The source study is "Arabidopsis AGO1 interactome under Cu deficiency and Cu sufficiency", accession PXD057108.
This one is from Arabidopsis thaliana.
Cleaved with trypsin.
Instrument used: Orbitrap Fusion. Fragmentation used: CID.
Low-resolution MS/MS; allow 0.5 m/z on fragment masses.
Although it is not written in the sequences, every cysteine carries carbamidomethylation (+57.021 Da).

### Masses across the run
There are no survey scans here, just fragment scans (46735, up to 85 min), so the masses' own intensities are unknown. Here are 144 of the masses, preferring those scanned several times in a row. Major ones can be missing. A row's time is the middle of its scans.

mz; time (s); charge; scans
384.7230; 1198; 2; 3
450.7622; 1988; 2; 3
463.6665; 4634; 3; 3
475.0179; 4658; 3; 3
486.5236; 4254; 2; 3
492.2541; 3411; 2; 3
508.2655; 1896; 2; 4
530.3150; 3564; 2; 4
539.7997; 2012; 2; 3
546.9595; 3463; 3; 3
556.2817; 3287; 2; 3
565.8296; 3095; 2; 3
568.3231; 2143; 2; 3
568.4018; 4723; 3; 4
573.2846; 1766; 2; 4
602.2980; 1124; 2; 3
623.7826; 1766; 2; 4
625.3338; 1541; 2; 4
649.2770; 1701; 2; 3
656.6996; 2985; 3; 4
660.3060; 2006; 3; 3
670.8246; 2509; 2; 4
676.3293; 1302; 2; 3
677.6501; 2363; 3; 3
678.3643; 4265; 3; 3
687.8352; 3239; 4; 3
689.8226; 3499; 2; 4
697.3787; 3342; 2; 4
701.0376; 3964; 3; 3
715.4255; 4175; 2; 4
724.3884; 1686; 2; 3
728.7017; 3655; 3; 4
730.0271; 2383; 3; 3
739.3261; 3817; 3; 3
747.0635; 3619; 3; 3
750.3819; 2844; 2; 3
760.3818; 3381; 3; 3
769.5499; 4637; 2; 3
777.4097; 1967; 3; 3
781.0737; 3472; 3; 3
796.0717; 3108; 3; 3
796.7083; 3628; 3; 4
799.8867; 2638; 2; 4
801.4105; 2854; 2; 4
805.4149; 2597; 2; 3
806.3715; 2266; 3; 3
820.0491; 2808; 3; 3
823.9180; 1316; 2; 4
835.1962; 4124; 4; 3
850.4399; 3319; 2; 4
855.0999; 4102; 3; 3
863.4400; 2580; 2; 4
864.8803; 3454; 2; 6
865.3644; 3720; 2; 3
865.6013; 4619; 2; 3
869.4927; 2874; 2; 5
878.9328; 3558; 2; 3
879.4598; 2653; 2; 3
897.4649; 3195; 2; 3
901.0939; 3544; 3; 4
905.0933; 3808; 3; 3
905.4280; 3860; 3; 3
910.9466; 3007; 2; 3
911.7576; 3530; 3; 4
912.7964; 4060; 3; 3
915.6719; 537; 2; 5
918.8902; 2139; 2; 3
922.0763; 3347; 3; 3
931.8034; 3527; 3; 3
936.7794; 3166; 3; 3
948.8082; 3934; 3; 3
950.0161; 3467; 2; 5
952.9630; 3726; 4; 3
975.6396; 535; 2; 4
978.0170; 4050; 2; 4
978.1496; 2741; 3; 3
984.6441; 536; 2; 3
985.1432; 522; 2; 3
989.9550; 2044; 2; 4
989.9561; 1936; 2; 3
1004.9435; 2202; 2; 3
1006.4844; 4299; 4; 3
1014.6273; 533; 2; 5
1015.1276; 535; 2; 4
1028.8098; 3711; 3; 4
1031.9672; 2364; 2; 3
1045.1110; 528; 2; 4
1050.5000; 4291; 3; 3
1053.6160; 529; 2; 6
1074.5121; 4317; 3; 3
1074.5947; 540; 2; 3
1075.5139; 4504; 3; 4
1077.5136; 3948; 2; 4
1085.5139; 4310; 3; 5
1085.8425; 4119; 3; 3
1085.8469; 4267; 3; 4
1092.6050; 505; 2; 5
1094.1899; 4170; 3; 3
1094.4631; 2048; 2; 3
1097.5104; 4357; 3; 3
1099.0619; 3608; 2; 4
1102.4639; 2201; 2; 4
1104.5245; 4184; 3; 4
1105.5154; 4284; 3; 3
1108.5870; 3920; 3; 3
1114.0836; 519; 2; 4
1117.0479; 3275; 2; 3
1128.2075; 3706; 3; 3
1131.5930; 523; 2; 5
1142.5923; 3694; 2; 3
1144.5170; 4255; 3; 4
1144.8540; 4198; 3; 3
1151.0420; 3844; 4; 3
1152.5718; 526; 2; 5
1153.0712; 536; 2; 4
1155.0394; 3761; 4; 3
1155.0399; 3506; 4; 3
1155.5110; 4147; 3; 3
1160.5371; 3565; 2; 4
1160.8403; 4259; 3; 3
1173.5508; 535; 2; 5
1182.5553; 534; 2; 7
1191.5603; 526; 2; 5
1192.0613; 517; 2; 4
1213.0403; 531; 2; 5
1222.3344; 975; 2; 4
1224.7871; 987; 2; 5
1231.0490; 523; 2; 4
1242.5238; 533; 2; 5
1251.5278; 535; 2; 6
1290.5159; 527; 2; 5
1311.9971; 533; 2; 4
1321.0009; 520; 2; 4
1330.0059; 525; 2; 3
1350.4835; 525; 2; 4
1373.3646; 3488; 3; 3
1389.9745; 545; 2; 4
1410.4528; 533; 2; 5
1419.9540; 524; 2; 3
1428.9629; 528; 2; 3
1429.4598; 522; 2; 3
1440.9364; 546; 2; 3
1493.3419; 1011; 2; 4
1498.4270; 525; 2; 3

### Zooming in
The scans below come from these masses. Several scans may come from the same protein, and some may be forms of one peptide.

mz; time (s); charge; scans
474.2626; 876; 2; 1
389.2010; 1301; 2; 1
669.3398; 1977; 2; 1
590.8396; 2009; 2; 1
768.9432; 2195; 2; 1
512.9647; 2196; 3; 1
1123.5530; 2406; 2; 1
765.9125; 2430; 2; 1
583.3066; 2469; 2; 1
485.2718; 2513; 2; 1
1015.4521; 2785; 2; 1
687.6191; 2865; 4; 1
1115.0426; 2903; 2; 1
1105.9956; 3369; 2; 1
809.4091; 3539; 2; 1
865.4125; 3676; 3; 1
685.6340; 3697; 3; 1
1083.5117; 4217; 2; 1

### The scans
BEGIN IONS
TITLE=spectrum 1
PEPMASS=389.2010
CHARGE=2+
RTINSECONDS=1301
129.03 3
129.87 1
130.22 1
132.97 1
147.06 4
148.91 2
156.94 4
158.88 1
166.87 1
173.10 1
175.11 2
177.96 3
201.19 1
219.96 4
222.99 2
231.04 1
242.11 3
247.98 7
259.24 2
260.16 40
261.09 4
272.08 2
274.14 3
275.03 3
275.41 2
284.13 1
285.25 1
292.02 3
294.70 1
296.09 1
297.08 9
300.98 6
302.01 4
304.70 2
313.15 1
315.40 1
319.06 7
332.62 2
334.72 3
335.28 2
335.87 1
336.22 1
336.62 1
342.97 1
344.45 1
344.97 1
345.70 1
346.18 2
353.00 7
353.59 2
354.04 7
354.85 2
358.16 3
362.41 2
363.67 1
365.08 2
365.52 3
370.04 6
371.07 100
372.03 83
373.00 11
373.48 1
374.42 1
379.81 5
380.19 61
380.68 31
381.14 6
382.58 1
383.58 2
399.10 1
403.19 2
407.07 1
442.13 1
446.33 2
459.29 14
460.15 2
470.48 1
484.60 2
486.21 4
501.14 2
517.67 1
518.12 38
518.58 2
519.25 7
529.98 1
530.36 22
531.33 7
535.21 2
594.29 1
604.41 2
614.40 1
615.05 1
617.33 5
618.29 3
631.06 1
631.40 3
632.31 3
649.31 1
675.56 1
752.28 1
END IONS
Labelled peaks:
147.06  y1
260.16  y2
459.29  y4
530.36  y5
617.33  y6
247.98  b2
319.06  b3
518.12  b5
631.40  b6
129.03  y1-H2O
242.11  y2-H2O
300.98  b3-H2O
501.14  b5-NH3
219.96  a2
380.19  p-H2O++
460.15  y4 isotope
531.33  y5 isotope
Peptide: CSAAQLK (prob. 90%)
From: Pectin acetylesterase 7 (PAE7, Q940J8)

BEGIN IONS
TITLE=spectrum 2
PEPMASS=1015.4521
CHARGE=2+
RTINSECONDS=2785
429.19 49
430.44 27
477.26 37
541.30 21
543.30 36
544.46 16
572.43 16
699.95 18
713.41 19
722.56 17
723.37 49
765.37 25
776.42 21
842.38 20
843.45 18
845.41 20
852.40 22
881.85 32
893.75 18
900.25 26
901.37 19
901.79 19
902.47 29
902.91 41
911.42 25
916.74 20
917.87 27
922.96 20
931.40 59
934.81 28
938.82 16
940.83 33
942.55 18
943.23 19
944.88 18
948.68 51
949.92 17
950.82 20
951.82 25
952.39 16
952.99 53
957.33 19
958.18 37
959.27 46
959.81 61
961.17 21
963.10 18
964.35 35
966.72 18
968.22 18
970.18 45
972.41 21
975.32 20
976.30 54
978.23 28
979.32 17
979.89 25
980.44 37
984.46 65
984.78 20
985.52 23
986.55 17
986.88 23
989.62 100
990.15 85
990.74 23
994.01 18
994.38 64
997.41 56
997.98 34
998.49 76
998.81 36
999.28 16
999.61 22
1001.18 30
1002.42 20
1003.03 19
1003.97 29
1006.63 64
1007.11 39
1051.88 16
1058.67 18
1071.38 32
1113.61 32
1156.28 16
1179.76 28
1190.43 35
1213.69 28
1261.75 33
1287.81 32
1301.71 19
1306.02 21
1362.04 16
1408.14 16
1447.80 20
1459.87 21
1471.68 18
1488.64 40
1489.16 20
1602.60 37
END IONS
Labelled peaks:
429.19  y4
543.30  y5
713.41  y7
842.38  y8
1213.69  y12
1447.80  y14
975.32  b9
900.25  b8-H2O
957.33  b9-H2O
1071.38  b10-H2O
1006.63  p-H2O++
544.46  y5 isotope
Peptide: YCDGSSFTGNVEAVNPANK (prob. 90%)
From: Pectin acetylesterase 7 (PAE7, Q940J8)

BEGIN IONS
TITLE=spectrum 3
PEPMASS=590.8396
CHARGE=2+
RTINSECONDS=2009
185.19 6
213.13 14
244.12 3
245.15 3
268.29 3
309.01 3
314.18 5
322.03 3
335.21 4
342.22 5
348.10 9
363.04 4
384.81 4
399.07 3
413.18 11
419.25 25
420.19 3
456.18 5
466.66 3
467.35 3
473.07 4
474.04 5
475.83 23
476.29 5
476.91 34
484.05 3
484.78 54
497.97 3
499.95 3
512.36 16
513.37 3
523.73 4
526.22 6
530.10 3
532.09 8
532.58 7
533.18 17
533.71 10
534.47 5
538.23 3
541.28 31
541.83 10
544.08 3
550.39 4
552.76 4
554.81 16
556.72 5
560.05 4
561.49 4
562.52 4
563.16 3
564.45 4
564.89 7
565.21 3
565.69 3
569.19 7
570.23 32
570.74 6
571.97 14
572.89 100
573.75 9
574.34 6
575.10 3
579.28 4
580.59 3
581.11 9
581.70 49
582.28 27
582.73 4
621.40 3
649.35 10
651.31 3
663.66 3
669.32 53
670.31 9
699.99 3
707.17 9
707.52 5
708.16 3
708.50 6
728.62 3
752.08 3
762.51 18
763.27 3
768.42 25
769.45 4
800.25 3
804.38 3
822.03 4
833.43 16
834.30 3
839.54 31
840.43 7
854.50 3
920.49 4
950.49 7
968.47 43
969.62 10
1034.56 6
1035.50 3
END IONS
Labelled peaks:
348.10  y3
419.25  y4
669.32  y6
768.42  y7
839.54  y8
968.47  y9
484.78  y9++
541.28  y10++
213.13  b2
342.22  b3
413.18  b4
512.36  b5
649.35  b6
762.51  b7
833.43  b8
920.49  b9
1034.56  b10
244.12  y2-NH3
651.31  y6-H2O
950.49  y9-H2O
475.83  y9-H2O++
185.19  a2
314.18  a3
581.70  p-H2O++
513.37  b5 isotope
670.31  y6 isotope
769.45  y7 isotope
834.30  b8 isotope
840.43  y8 isotope
969.62  y9 isotope
1035.50  b10 isotope
Peptide: VLEAVHIASNK (prob. 99%)
From: Serine hydroxymethyltransferase 1, mitochondrial (SHM1, Q9SZJ5)

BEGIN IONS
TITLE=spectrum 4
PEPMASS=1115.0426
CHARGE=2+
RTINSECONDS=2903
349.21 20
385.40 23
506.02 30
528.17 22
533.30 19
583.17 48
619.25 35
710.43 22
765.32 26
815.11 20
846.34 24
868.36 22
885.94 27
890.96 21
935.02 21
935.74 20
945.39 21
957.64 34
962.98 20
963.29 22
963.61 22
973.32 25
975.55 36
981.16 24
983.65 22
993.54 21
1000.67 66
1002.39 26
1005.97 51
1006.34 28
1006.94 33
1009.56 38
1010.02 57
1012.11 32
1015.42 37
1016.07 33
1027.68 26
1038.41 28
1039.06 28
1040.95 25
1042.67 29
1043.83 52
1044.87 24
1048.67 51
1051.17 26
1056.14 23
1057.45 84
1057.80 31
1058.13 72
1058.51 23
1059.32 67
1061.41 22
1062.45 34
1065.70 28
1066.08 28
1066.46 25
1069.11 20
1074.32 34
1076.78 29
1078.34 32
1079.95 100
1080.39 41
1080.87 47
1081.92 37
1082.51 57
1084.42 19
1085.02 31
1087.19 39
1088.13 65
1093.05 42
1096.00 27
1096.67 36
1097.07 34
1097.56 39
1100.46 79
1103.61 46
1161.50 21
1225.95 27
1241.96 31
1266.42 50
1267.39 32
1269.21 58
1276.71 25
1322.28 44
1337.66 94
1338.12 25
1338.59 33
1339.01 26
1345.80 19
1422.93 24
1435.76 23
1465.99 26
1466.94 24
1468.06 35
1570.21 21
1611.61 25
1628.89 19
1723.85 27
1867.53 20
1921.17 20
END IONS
Labelled peaks:
506.02  y5
619.25  y6
846.34  y8
975.55  y9
1103.61  y10
1266.42  y11
1337.66  y12
1465.99  y13
1628.89  y14
815.11  y14++
385.40  b4
963.61  b9
1723.85  b15
962.98  b17++
583.17  b6-H2O
945.39  b9-H2O
1267.39  y11 isotope
1466.94  y13 isotope
Peptide: [Gln->pyro-Glu]-QATTSEYKAYQEQVLSNSAK (prob. 99%)
From: Serine hydroxymethyltransferase 1, mitochondrial (SHM1, Q9SZJ5)

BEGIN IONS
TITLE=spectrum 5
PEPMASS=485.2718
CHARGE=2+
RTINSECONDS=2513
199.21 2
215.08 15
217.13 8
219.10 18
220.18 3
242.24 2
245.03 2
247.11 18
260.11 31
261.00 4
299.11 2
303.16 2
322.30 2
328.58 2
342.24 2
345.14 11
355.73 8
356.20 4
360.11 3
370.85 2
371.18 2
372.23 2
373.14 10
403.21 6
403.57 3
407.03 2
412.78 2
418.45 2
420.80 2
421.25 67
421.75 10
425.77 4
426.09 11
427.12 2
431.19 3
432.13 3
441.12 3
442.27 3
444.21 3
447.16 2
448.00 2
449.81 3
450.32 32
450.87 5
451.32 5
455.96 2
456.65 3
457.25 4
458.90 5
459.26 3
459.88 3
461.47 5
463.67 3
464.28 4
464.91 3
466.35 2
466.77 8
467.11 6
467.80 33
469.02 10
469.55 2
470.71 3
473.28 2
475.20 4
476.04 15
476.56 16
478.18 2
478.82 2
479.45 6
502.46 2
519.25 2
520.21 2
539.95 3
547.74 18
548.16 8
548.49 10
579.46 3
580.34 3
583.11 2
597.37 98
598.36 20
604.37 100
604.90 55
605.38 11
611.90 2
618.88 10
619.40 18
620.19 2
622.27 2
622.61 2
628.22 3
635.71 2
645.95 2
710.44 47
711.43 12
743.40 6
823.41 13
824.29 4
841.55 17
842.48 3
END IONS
Labelled peaks:
303.16  y2
450.32  y3
597.37  y4
710.44  y5
841.55  y6
421.25  y6++
260.11  b3
373.14  b4
520.21  b5
823.41  b7
580.34  y4-NH3
476.56  p-H2O++
598.36  y4 isotope
711.43  y5 isotope
824.29  b7 isotope
842.48  y6 isotope
Peptide: GAMIFFRK (prob. 95%)
From: Serine hydroxymethyltransferase 1, mitochondrial (SHM1, Q9SZJ5) (or a close relative)

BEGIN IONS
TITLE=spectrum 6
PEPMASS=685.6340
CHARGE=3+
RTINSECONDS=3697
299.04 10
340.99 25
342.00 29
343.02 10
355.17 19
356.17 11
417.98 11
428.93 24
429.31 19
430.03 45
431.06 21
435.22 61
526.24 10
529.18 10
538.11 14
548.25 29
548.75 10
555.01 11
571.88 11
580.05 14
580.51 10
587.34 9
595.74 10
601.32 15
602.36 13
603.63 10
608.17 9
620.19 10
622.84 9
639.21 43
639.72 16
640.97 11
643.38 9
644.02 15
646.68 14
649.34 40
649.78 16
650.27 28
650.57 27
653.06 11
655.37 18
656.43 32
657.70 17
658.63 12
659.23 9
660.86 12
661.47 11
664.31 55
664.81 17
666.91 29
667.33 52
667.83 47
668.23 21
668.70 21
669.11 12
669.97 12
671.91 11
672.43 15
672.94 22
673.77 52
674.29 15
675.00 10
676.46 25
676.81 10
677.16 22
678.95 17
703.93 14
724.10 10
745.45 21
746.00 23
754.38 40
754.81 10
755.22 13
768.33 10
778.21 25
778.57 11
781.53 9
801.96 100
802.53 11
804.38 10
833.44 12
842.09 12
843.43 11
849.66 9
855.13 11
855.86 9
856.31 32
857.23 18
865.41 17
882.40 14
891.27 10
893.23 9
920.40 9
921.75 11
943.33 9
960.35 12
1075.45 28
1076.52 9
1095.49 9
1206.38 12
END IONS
Labelled peaks:
435.22  y3
548.25  y4
649.34  y5
1095.49  y9
960.35  b8
1075.45  b9
639.21  b11++
703.93  b12++
754.38  b13++
801.96  b14-H2O++
1076.52  b9 isotope
Peptide: YYGGNEYIDMAETLCQK (prob. 99%)
From: Serine hydroxymethyltransferase 1, mitochondrial (SHM1, Q9SZJ5) (or a close relative)

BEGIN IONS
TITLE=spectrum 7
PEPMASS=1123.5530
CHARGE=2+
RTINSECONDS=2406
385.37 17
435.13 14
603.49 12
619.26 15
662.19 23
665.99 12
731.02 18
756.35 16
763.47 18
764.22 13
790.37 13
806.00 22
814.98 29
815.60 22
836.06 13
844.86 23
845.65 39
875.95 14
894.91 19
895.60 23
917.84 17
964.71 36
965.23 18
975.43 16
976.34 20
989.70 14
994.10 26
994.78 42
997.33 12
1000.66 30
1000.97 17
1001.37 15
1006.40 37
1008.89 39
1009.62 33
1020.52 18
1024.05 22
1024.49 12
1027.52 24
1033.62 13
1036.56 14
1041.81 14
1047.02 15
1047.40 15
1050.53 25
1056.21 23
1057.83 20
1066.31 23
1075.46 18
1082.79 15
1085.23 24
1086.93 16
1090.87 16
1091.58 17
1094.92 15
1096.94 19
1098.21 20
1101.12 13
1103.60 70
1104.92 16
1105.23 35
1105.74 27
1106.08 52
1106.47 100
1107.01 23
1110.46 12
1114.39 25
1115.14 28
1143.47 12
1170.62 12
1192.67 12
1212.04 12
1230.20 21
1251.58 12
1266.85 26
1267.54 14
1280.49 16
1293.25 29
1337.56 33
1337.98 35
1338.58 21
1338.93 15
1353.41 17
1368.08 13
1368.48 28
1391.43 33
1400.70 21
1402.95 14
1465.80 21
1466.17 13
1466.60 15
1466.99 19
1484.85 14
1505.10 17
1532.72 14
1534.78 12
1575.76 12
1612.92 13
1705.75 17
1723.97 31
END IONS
Against scan 4, the neutral mass is about 17.02 Da heavier. Shared peaks include scan 4's y6, y9, y10, y11, y12 and y13.
Labelled peaks:
619.26  y6
975.43  y9
1103.60  y10
1266.85  y11
1337.98  y12
1465.80  y13
1143.47  b10
1400.70  b12
964.71  y17-H2O++
385.37  b4-NH3
763.47  b7-H2O
1723.97  b15-NH3
Peptide: QATTSEYKAYQEQVLSNSAK (prob. 99%)
From: Serine hydroxymethyltransferase 1, mitochondrial (SHM1, Q9SZJ5)

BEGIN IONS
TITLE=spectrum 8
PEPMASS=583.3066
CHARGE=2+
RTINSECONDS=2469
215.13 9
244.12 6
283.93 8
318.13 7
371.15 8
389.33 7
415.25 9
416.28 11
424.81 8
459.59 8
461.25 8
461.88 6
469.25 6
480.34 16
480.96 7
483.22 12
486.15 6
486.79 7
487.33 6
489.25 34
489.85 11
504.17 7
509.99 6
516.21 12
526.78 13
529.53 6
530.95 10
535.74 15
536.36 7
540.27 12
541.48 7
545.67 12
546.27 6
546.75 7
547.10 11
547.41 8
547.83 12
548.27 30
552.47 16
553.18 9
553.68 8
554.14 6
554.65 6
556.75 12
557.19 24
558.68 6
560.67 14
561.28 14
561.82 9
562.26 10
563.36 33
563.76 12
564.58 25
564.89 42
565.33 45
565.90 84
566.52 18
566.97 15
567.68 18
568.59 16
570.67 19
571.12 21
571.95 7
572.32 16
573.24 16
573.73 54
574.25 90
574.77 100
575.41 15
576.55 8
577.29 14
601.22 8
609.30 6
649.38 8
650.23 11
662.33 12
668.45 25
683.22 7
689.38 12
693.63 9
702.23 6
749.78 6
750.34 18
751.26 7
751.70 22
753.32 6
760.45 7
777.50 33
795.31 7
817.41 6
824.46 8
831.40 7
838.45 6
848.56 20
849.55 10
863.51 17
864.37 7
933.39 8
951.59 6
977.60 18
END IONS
Labelled peaks:
416.28  y3
563.36  y4
662.33  y5
777.50  y6
848.56  y7
424.81  y7++
977.60  y8
489.25  y8++
318.13  b3
504.17  b5
750.34  b7
863.51  b8
760.45  y6-NH3
371.15  b4-H2O
486.15  b5-H2O
574.77  p-H2O++
751.26  b7 isotope
849.55  y7 isotope
864.37  b8 isotope
Peptide: GMEADVFIKR (prob. 99%)
From: Maltase (AT9943_LOCUS18913, A0A7G2FDZ4)

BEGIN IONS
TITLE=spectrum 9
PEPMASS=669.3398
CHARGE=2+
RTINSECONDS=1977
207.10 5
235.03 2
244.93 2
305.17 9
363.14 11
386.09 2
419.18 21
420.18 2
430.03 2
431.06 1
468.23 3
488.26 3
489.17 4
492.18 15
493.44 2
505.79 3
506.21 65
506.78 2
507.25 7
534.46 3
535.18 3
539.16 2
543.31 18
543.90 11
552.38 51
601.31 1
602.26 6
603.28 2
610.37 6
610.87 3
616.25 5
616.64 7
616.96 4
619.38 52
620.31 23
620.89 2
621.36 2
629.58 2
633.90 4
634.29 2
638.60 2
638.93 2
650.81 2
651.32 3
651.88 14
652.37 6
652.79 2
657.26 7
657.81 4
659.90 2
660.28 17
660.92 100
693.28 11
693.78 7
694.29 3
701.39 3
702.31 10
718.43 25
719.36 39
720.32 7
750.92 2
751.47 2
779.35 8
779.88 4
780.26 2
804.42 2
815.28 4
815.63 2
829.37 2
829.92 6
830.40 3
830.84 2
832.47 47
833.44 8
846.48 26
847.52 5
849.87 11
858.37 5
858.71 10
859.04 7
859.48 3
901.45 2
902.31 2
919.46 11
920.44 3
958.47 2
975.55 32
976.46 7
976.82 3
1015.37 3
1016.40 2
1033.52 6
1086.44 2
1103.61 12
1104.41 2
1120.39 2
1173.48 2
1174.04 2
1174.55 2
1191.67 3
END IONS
Compared with scan 7, this peptide measures about 908.43 Da lighter. Recurring here: scan 7's y6, y9 and y10. Moved by the same mass: scan 7's b10 to 235.03 (b2 here), b12 to 492.18 (b4 here).
Labelled peaks:
305.17  y3
419.18  y4
506.21  y5
619.38  y6
718.43  y7
846.48  y8
975.55  y9
1103.61  y10
552.38  y10++
235.03  b2
363.14  b3
492.18  b4
620.31  b5
719.36  b6
832.47  b7
919.46  b8
1033.52  b9
1191.67  b11
543.31  y10-H2O++
702.31  b6-NH3
901.45  b8-H2O
1173.48  b11-H2O
1174.55  b11-NH3
207.10  a2
804.42  a7
660.28  p-H2O++
420.18  y4 isotope
720.32  b6 isotope
833.44  b7 isotope
847.52  y8 isotope
902.31  b8-H2O isotope
920.44  b8 isotope
976.46  y9 isotope
1104.41  y10 isotope
Peptide: AYQEQVLSNSAK (prob. 99%)
From: Serine hydroxymethyltransferase 1, mitochondrial (SHM1, Q9SZJ5)

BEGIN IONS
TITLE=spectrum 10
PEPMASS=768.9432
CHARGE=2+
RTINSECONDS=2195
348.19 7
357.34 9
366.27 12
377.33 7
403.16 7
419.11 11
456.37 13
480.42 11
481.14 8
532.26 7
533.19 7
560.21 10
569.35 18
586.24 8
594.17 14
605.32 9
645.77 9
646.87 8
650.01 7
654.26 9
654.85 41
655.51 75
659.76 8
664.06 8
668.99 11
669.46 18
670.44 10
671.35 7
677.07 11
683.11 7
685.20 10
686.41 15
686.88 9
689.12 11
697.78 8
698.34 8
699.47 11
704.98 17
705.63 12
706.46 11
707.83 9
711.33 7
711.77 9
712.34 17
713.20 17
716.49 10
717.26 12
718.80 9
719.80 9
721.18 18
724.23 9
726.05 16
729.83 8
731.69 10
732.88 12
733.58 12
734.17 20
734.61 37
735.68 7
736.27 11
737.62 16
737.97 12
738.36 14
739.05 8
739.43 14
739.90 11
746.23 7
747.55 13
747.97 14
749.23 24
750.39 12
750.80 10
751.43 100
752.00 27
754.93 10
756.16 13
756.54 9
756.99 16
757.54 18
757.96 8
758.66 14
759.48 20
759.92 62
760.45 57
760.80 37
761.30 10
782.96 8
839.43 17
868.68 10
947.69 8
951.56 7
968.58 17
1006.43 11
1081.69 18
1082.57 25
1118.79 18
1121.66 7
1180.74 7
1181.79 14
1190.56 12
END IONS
Against scan 3, this peptide measures about 356.21 Da heavier. Shared peaks include scan 3's y3, y6 and y9. Shifted by that mass: that scan's b2 to 569.35 (b5 here), b3 to 698.34 (b6 here), b7 to 1118.79 (b10 here).
Labelled peaks:
348.19  y3
669.46  y6
968.58  y9
1081.69  y10
1180.74  y11
654.85  y12++
357.34  b3
456.37  b4
569.35  b5
698.34  b6
1118.79  b10
951.56  y9-NH3
751.43  y7-NH3 or b7-H2O
759.92  p-H2O++
Peptide: VEKVLEAVHIASNK (prob. 99%)
From: Serine hydroxymethyltransferase 1, mitochondrial (SHM1, Q9SZJ5)

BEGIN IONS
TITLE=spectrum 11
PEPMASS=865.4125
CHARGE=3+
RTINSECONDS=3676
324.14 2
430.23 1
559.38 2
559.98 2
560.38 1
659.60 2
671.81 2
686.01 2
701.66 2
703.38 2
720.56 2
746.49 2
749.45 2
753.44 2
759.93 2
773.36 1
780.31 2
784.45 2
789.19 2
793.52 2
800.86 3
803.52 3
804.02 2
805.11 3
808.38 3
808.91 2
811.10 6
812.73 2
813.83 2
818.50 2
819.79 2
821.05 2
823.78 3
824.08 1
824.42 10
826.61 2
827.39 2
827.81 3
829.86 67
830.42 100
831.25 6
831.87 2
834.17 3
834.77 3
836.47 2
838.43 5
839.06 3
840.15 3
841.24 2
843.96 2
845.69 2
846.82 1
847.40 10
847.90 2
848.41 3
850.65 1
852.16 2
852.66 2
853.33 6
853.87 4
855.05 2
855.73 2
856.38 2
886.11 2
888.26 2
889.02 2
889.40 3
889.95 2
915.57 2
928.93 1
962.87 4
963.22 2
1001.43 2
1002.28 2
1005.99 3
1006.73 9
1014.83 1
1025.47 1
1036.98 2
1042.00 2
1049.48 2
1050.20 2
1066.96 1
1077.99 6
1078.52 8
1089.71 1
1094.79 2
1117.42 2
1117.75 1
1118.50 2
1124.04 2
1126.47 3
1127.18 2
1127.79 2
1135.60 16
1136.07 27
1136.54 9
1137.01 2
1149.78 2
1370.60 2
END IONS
Labelled peaks:
824.42  y6
838.43  y15++
1005.99  y18++
1078.52  y20++
1135.60  y21++
324.14  b2
1006.73  b19++
829.86  y15-H2O++ or y15-NH3++
Peptide: YCDGSSFTGNVEAVNPANKLFFR selected as M+1 (prob. 99%)
From: Pectin acetylesterase 7 (PAE7, Q940J8)

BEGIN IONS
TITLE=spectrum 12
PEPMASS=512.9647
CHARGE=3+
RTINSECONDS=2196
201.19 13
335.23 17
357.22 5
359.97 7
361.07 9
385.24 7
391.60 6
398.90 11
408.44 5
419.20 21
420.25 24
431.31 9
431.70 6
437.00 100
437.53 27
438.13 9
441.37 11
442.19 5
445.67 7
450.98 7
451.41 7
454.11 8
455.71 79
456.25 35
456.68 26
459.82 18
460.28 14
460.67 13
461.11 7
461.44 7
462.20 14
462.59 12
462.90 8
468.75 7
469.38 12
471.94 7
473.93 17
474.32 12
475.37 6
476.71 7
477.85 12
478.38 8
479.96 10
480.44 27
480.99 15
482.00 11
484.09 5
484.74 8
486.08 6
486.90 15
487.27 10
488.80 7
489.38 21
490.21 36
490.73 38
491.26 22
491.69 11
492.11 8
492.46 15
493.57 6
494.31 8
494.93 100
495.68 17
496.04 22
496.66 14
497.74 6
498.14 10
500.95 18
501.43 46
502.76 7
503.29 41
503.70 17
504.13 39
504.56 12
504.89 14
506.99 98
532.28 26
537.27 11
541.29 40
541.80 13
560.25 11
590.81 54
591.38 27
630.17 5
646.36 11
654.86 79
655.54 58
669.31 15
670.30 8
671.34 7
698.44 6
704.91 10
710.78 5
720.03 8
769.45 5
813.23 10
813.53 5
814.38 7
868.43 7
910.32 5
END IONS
Same neutral mass as scan 10, at another charge and at about the same time. Recurring here: scan 10's b3, b4, b6, y6 and y12++.
Labelled peaks:
419.20  y4
532.28  y5
669.31  y6
420.25  y8++
484.74  y9++
541.29  y10++
590.81  y11++
654.86  y12++
437.00  y12+++
357.22  b3
456.25  b4
698.44  b6
769.45  b7
868.43  b8
503.29  b9++
506.99  p-H2O+++
670.30  y6 isotope
Peptide: VEKVLEAVHIASNK (prob. 99%)
From: Serine hydroxymethyltransferase 1, mitochondrial (SHM1, Q9SZJ5)

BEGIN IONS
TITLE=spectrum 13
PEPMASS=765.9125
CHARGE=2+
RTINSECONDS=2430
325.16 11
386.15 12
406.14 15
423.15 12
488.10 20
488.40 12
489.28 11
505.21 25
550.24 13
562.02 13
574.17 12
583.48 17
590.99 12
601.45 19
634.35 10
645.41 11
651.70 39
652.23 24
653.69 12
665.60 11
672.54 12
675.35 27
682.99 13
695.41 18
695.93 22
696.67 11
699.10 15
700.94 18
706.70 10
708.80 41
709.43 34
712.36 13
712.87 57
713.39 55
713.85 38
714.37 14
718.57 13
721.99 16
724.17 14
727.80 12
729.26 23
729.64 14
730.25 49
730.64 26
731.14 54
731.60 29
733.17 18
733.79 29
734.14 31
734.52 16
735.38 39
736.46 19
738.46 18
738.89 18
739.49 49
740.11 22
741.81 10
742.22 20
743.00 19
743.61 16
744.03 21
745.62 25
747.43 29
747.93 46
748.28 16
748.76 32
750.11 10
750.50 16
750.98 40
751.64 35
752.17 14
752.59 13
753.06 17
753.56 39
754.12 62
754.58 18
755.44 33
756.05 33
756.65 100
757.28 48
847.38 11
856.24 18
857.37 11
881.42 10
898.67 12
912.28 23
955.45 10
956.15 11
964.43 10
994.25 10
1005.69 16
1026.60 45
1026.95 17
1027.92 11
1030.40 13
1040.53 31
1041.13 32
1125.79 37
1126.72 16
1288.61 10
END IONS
Labelled peaks:
1026.60  y10
1125.79  y11
1288.61  y12
708.80  y13++
406.14  b3
505.21  b4
675.35  b6
756.65  p-H2O++
1126.72  y11 isotope
Peptide: NKYVGLSSTGITYK (prob. 90%)
From: Maltase (AT9943_LOCUS18913, A0A7G2FDZ4)

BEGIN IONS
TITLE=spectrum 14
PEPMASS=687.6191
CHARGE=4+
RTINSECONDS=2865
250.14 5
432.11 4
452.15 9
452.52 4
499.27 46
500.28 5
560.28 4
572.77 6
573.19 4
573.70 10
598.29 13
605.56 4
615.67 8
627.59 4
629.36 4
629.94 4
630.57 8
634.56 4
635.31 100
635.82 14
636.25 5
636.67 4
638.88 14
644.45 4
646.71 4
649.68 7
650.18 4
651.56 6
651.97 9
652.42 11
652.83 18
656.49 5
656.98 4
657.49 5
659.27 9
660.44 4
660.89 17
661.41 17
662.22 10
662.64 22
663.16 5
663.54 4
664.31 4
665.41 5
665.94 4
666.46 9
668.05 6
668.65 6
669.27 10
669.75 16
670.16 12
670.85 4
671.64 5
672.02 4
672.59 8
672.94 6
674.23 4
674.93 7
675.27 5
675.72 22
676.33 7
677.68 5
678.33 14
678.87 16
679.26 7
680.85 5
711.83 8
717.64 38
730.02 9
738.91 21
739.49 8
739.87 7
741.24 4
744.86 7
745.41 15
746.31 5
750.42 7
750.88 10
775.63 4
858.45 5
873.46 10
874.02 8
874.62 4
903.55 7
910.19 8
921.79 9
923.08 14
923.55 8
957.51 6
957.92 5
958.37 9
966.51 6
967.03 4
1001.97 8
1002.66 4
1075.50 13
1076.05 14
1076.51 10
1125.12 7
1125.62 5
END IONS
Labelled peaks:
499.27  y5
598.29  y6
745.41  y7
738.91  b14++
873.46  b17++
923.08  b18++
1001.97  b20++
1076.05  b21++
717.64  b21+++
730.02  b14-H2O++
500.28  y5 isotope
746.31  y7 isotope
Peptide: VLEAVHIASNKNTVPGDVSAM[Oxidation]VPGGIR (prob. 99%)
From: Serine hydroxymethyltransferase 1, mitochondrial (SHM1, Q9SZJ5)

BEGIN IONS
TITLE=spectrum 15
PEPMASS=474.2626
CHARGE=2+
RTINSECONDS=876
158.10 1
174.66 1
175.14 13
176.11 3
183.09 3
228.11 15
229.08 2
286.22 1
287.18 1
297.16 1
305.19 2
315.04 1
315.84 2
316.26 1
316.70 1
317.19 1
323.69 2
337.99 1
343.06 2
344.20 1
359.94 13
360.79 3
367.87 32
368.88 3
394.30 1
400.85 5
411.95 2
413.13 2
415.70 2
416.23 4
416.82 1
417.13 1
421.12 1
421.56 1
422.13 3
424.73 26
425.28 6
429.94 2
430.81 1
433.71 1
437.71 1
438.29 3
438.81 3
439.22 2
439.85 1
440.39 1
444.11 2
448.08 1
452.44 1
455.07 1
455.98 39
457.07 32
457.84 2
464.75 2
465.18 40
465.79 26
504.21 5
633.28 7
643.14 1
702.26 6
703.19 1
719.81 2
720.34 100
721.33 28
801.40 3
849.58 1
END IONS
Labelled peaks:
305.19  y3
504.21  y5
633.28  y6
720.34  y7
424.73  y8++
228.11  b2
444.11  b4
801.40  b8
702.26  y7-H2O
465.18  p-H2O++
703.19  y7-H2O isotope
721.33  y7 isotope
Peptide: VKSEAQGTK (prob. 99%)
From: Serine hydroxymethyltransferase 1, mitochondrial (SHM1, Q9SZJ5)

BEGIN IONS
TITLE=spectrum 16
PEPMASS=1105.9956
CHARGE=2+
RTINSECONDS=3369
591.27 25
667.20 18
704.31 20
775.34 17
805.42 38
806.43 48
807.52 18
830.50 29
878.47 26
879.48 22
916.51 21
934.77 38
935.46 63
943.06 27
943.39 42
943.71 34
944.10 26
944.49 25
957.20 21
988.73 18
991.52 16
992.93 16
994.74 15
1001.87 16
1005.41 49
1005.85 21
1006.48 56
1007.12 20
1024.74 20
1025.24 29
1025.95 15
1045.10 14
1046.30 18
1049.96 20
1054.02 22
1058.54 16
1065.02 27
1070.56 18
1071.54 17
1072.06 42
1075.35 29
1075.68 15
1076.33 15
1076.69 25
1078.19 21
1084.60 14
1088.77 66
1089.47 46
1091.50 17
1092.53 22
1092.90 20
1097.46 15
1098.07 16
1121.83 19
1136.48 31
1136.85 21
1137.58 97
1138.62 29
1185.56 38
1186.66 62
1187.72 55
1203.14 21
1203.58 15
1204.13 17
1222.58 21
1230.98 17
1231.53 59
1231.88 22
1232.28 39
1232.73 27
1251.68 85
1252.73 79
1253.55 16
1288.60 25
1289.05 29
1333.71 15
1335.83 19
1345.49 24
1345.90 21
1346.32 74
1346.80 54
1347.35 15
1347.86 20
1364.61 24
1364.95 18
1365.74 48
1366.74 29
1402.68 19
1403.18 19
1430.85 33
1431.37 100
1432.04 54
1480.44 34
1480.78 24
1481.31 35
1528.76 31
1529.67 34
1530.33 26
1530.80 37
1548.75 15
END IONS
Compared with scan 6, the neutral mass is about 156.10 Da heavier. Recurring here: that scan's b9. Shifted by that mass: scan 6's y3 to 591.27 (y4 here), y4 to 704.31 (y5 here), y5 to 805.42 (y6 here), y9 to 1251.68 (y10 here).
Labelled peaks:
591.27  y4
704.31  y5
805.42  y6
1005.41  y8
1136.48  y9
1251.68  y10
1364.61  y11
1024.74  y17++
1075.35  b9
916.51  y7-H2O
667.20  b6-NH3
943.39  b8-NH3 or y16++
1252.73  y10 isotope
Peptide: YYGGNEYIDMAETLCQKR (prob. 99%)
From: Serine hydroxymethyltransferase 1, mitochondrial (SHM1, Q9SZJ5) (or a close relative)

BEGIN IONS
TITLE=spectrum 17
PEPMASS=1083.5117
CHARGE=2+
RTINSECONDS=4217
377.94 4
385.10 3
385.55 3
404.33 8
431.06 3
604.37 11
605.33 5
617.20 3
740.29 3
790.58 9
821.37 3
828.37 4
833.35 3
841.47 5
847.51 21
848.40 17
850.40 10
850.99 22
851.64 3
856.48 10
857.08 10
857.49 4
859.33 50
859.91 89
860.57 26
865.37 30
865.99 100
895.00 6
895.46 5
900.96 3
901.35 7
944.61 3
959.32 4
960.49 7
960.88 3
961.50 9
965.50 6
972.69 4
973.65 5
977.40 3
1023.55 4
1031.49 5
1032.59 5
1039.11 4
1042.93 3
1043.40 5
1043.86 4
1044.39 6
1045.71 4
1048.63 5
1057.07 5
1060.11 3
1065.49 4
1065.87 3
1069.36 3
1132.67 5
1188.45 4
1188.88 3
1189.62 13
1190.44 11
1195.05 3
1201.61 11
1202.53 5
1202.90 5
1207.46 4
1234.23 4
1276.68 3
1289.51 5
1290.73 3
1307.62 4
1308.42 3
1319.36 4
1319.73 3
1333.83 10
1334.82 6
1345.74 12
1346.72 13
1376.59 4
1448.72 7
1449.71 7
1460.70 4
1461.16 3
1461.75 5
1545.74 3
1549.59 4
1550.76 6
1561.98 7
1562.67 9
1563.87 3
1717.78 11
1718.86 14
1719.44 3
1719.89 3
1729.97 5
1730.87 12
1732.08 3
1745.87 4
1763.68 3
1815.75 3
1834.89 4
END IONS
Labelled peaks: no ion series assigned
Peptide: unassigned

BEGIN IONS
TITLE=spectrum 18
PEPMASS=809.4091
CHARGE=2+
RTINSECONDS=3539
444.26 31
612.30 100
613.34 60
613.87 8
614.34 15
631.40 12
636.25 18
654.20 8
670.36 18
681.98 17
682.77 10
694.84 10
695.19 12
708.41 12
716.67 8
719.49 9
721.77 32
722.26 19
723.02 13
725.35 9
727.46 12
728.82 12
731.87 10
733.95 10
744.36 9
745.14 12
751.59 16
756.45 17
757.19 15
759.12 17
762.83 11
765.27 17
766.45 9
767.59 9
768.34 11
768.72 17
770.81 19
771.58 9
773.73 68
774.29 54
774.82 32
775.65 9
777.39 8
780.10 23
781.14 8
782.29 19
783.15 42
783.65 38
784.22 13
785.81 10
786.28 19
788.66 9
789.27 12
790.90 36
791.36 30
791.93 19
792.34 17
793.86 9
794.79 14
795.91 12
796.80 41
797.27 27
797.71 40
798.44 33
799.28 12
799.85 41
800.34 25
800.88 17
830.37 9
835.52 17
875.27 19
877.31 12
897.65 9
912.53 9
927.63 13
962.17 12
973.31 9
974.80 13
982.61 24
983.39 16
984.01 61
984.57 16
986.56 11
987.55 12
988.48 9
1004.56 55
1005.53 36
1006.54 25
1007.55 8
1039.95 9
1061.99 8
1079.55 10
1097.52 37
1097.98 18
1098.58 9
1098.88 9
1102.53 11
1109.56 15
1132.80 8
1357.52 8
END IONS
Labelled peaks:
631.40  y7
835.52  y9
982.61  y10
1097.52  y11
636.25  b5
783.15  b6
987.55  b8
1357.52  b12
765.27  b6-H2O
800.34  p-H2O++
988.48  b8 isotope
Peptide: FMNKDFGFSGILGGK (prob. 90%)
From: Pectin acetylesterase 7 (PAE7, Q940J8)

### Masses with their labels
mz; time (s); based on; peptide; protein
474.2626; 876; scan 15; VKSEAQGTK; SHM1
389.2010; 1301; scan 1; CSAAQLK; PAE7
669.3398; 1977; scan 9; AYQEQVLSNSAK; SHM1
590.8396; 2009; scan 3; VLEAVHIASNK; SHM1
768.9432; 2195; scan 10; VEKVLEAVHIASNK; SHM1
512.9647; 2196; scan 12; VEKVLEAVHIASNK; SHM1
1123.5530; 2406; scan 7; QATTSEYKAYQEQVLSNSAK; SHM1
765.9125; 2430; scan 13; NKYVGLSSTGITYK; Maltase (A0A7G2FDZ4)
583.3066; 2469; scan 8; GMEADVFIKR; Maltase (A0A7G2FDZ4)
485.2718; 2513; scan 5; GAMIFFRK; SHM1 (or a close relative)
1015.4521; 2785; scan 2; YCDGSSFTGNVEAVNPANK; PAE7
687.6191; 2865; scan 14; VLEAVHIASNKNTVPGDVSAM[Oxidation]VPGGIR; SHM1
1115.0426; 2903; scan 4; [Gln->pyro-Glu]-QATTSEYKAYQEQVLSNSAK; SHM1
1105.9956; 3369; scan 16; YYGGNEYIDMAETLCQKR; SHM1 (or a close relative)
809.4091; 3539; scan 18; FMNKDFGFSGILGGK; PAE7
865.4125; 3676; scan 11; YCDGSSFTGNVEAVNPANKLFFR selected as M+1; PAE7
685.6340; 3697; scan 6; YYGGNEYIDMAETLCQK; SHM1 (or a close relative)
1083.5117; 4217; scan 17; no label; -

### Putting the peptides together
- Scans 1, 2, 11 and 18: 4 peptides of Pectin acetylesterase 7 (PAE7, Q940J8). These scans cover residues 89-103, 120-142 and 296-302 of its 391 residues.
- Scans 3, 4, 5, 6, 7, 9, 10, 12, 14, 15 and 16: 9 peptides of Serine hydroxymethyltransferase 1, mitochondrial (SHM1, Q9SZJ5). These scans cover residues 111-128, 293-300, 346-365, 401-430 and 463-471 of its 517 residues. 3 of the peptides could also come from a close relative.
- Scans 8 and 13: 2 peptides of Maltase (AT9943_LOCUS18913, A0A7G2FDZ4). These scans cover residues 98-111 and 825-834 of its 1324 residues.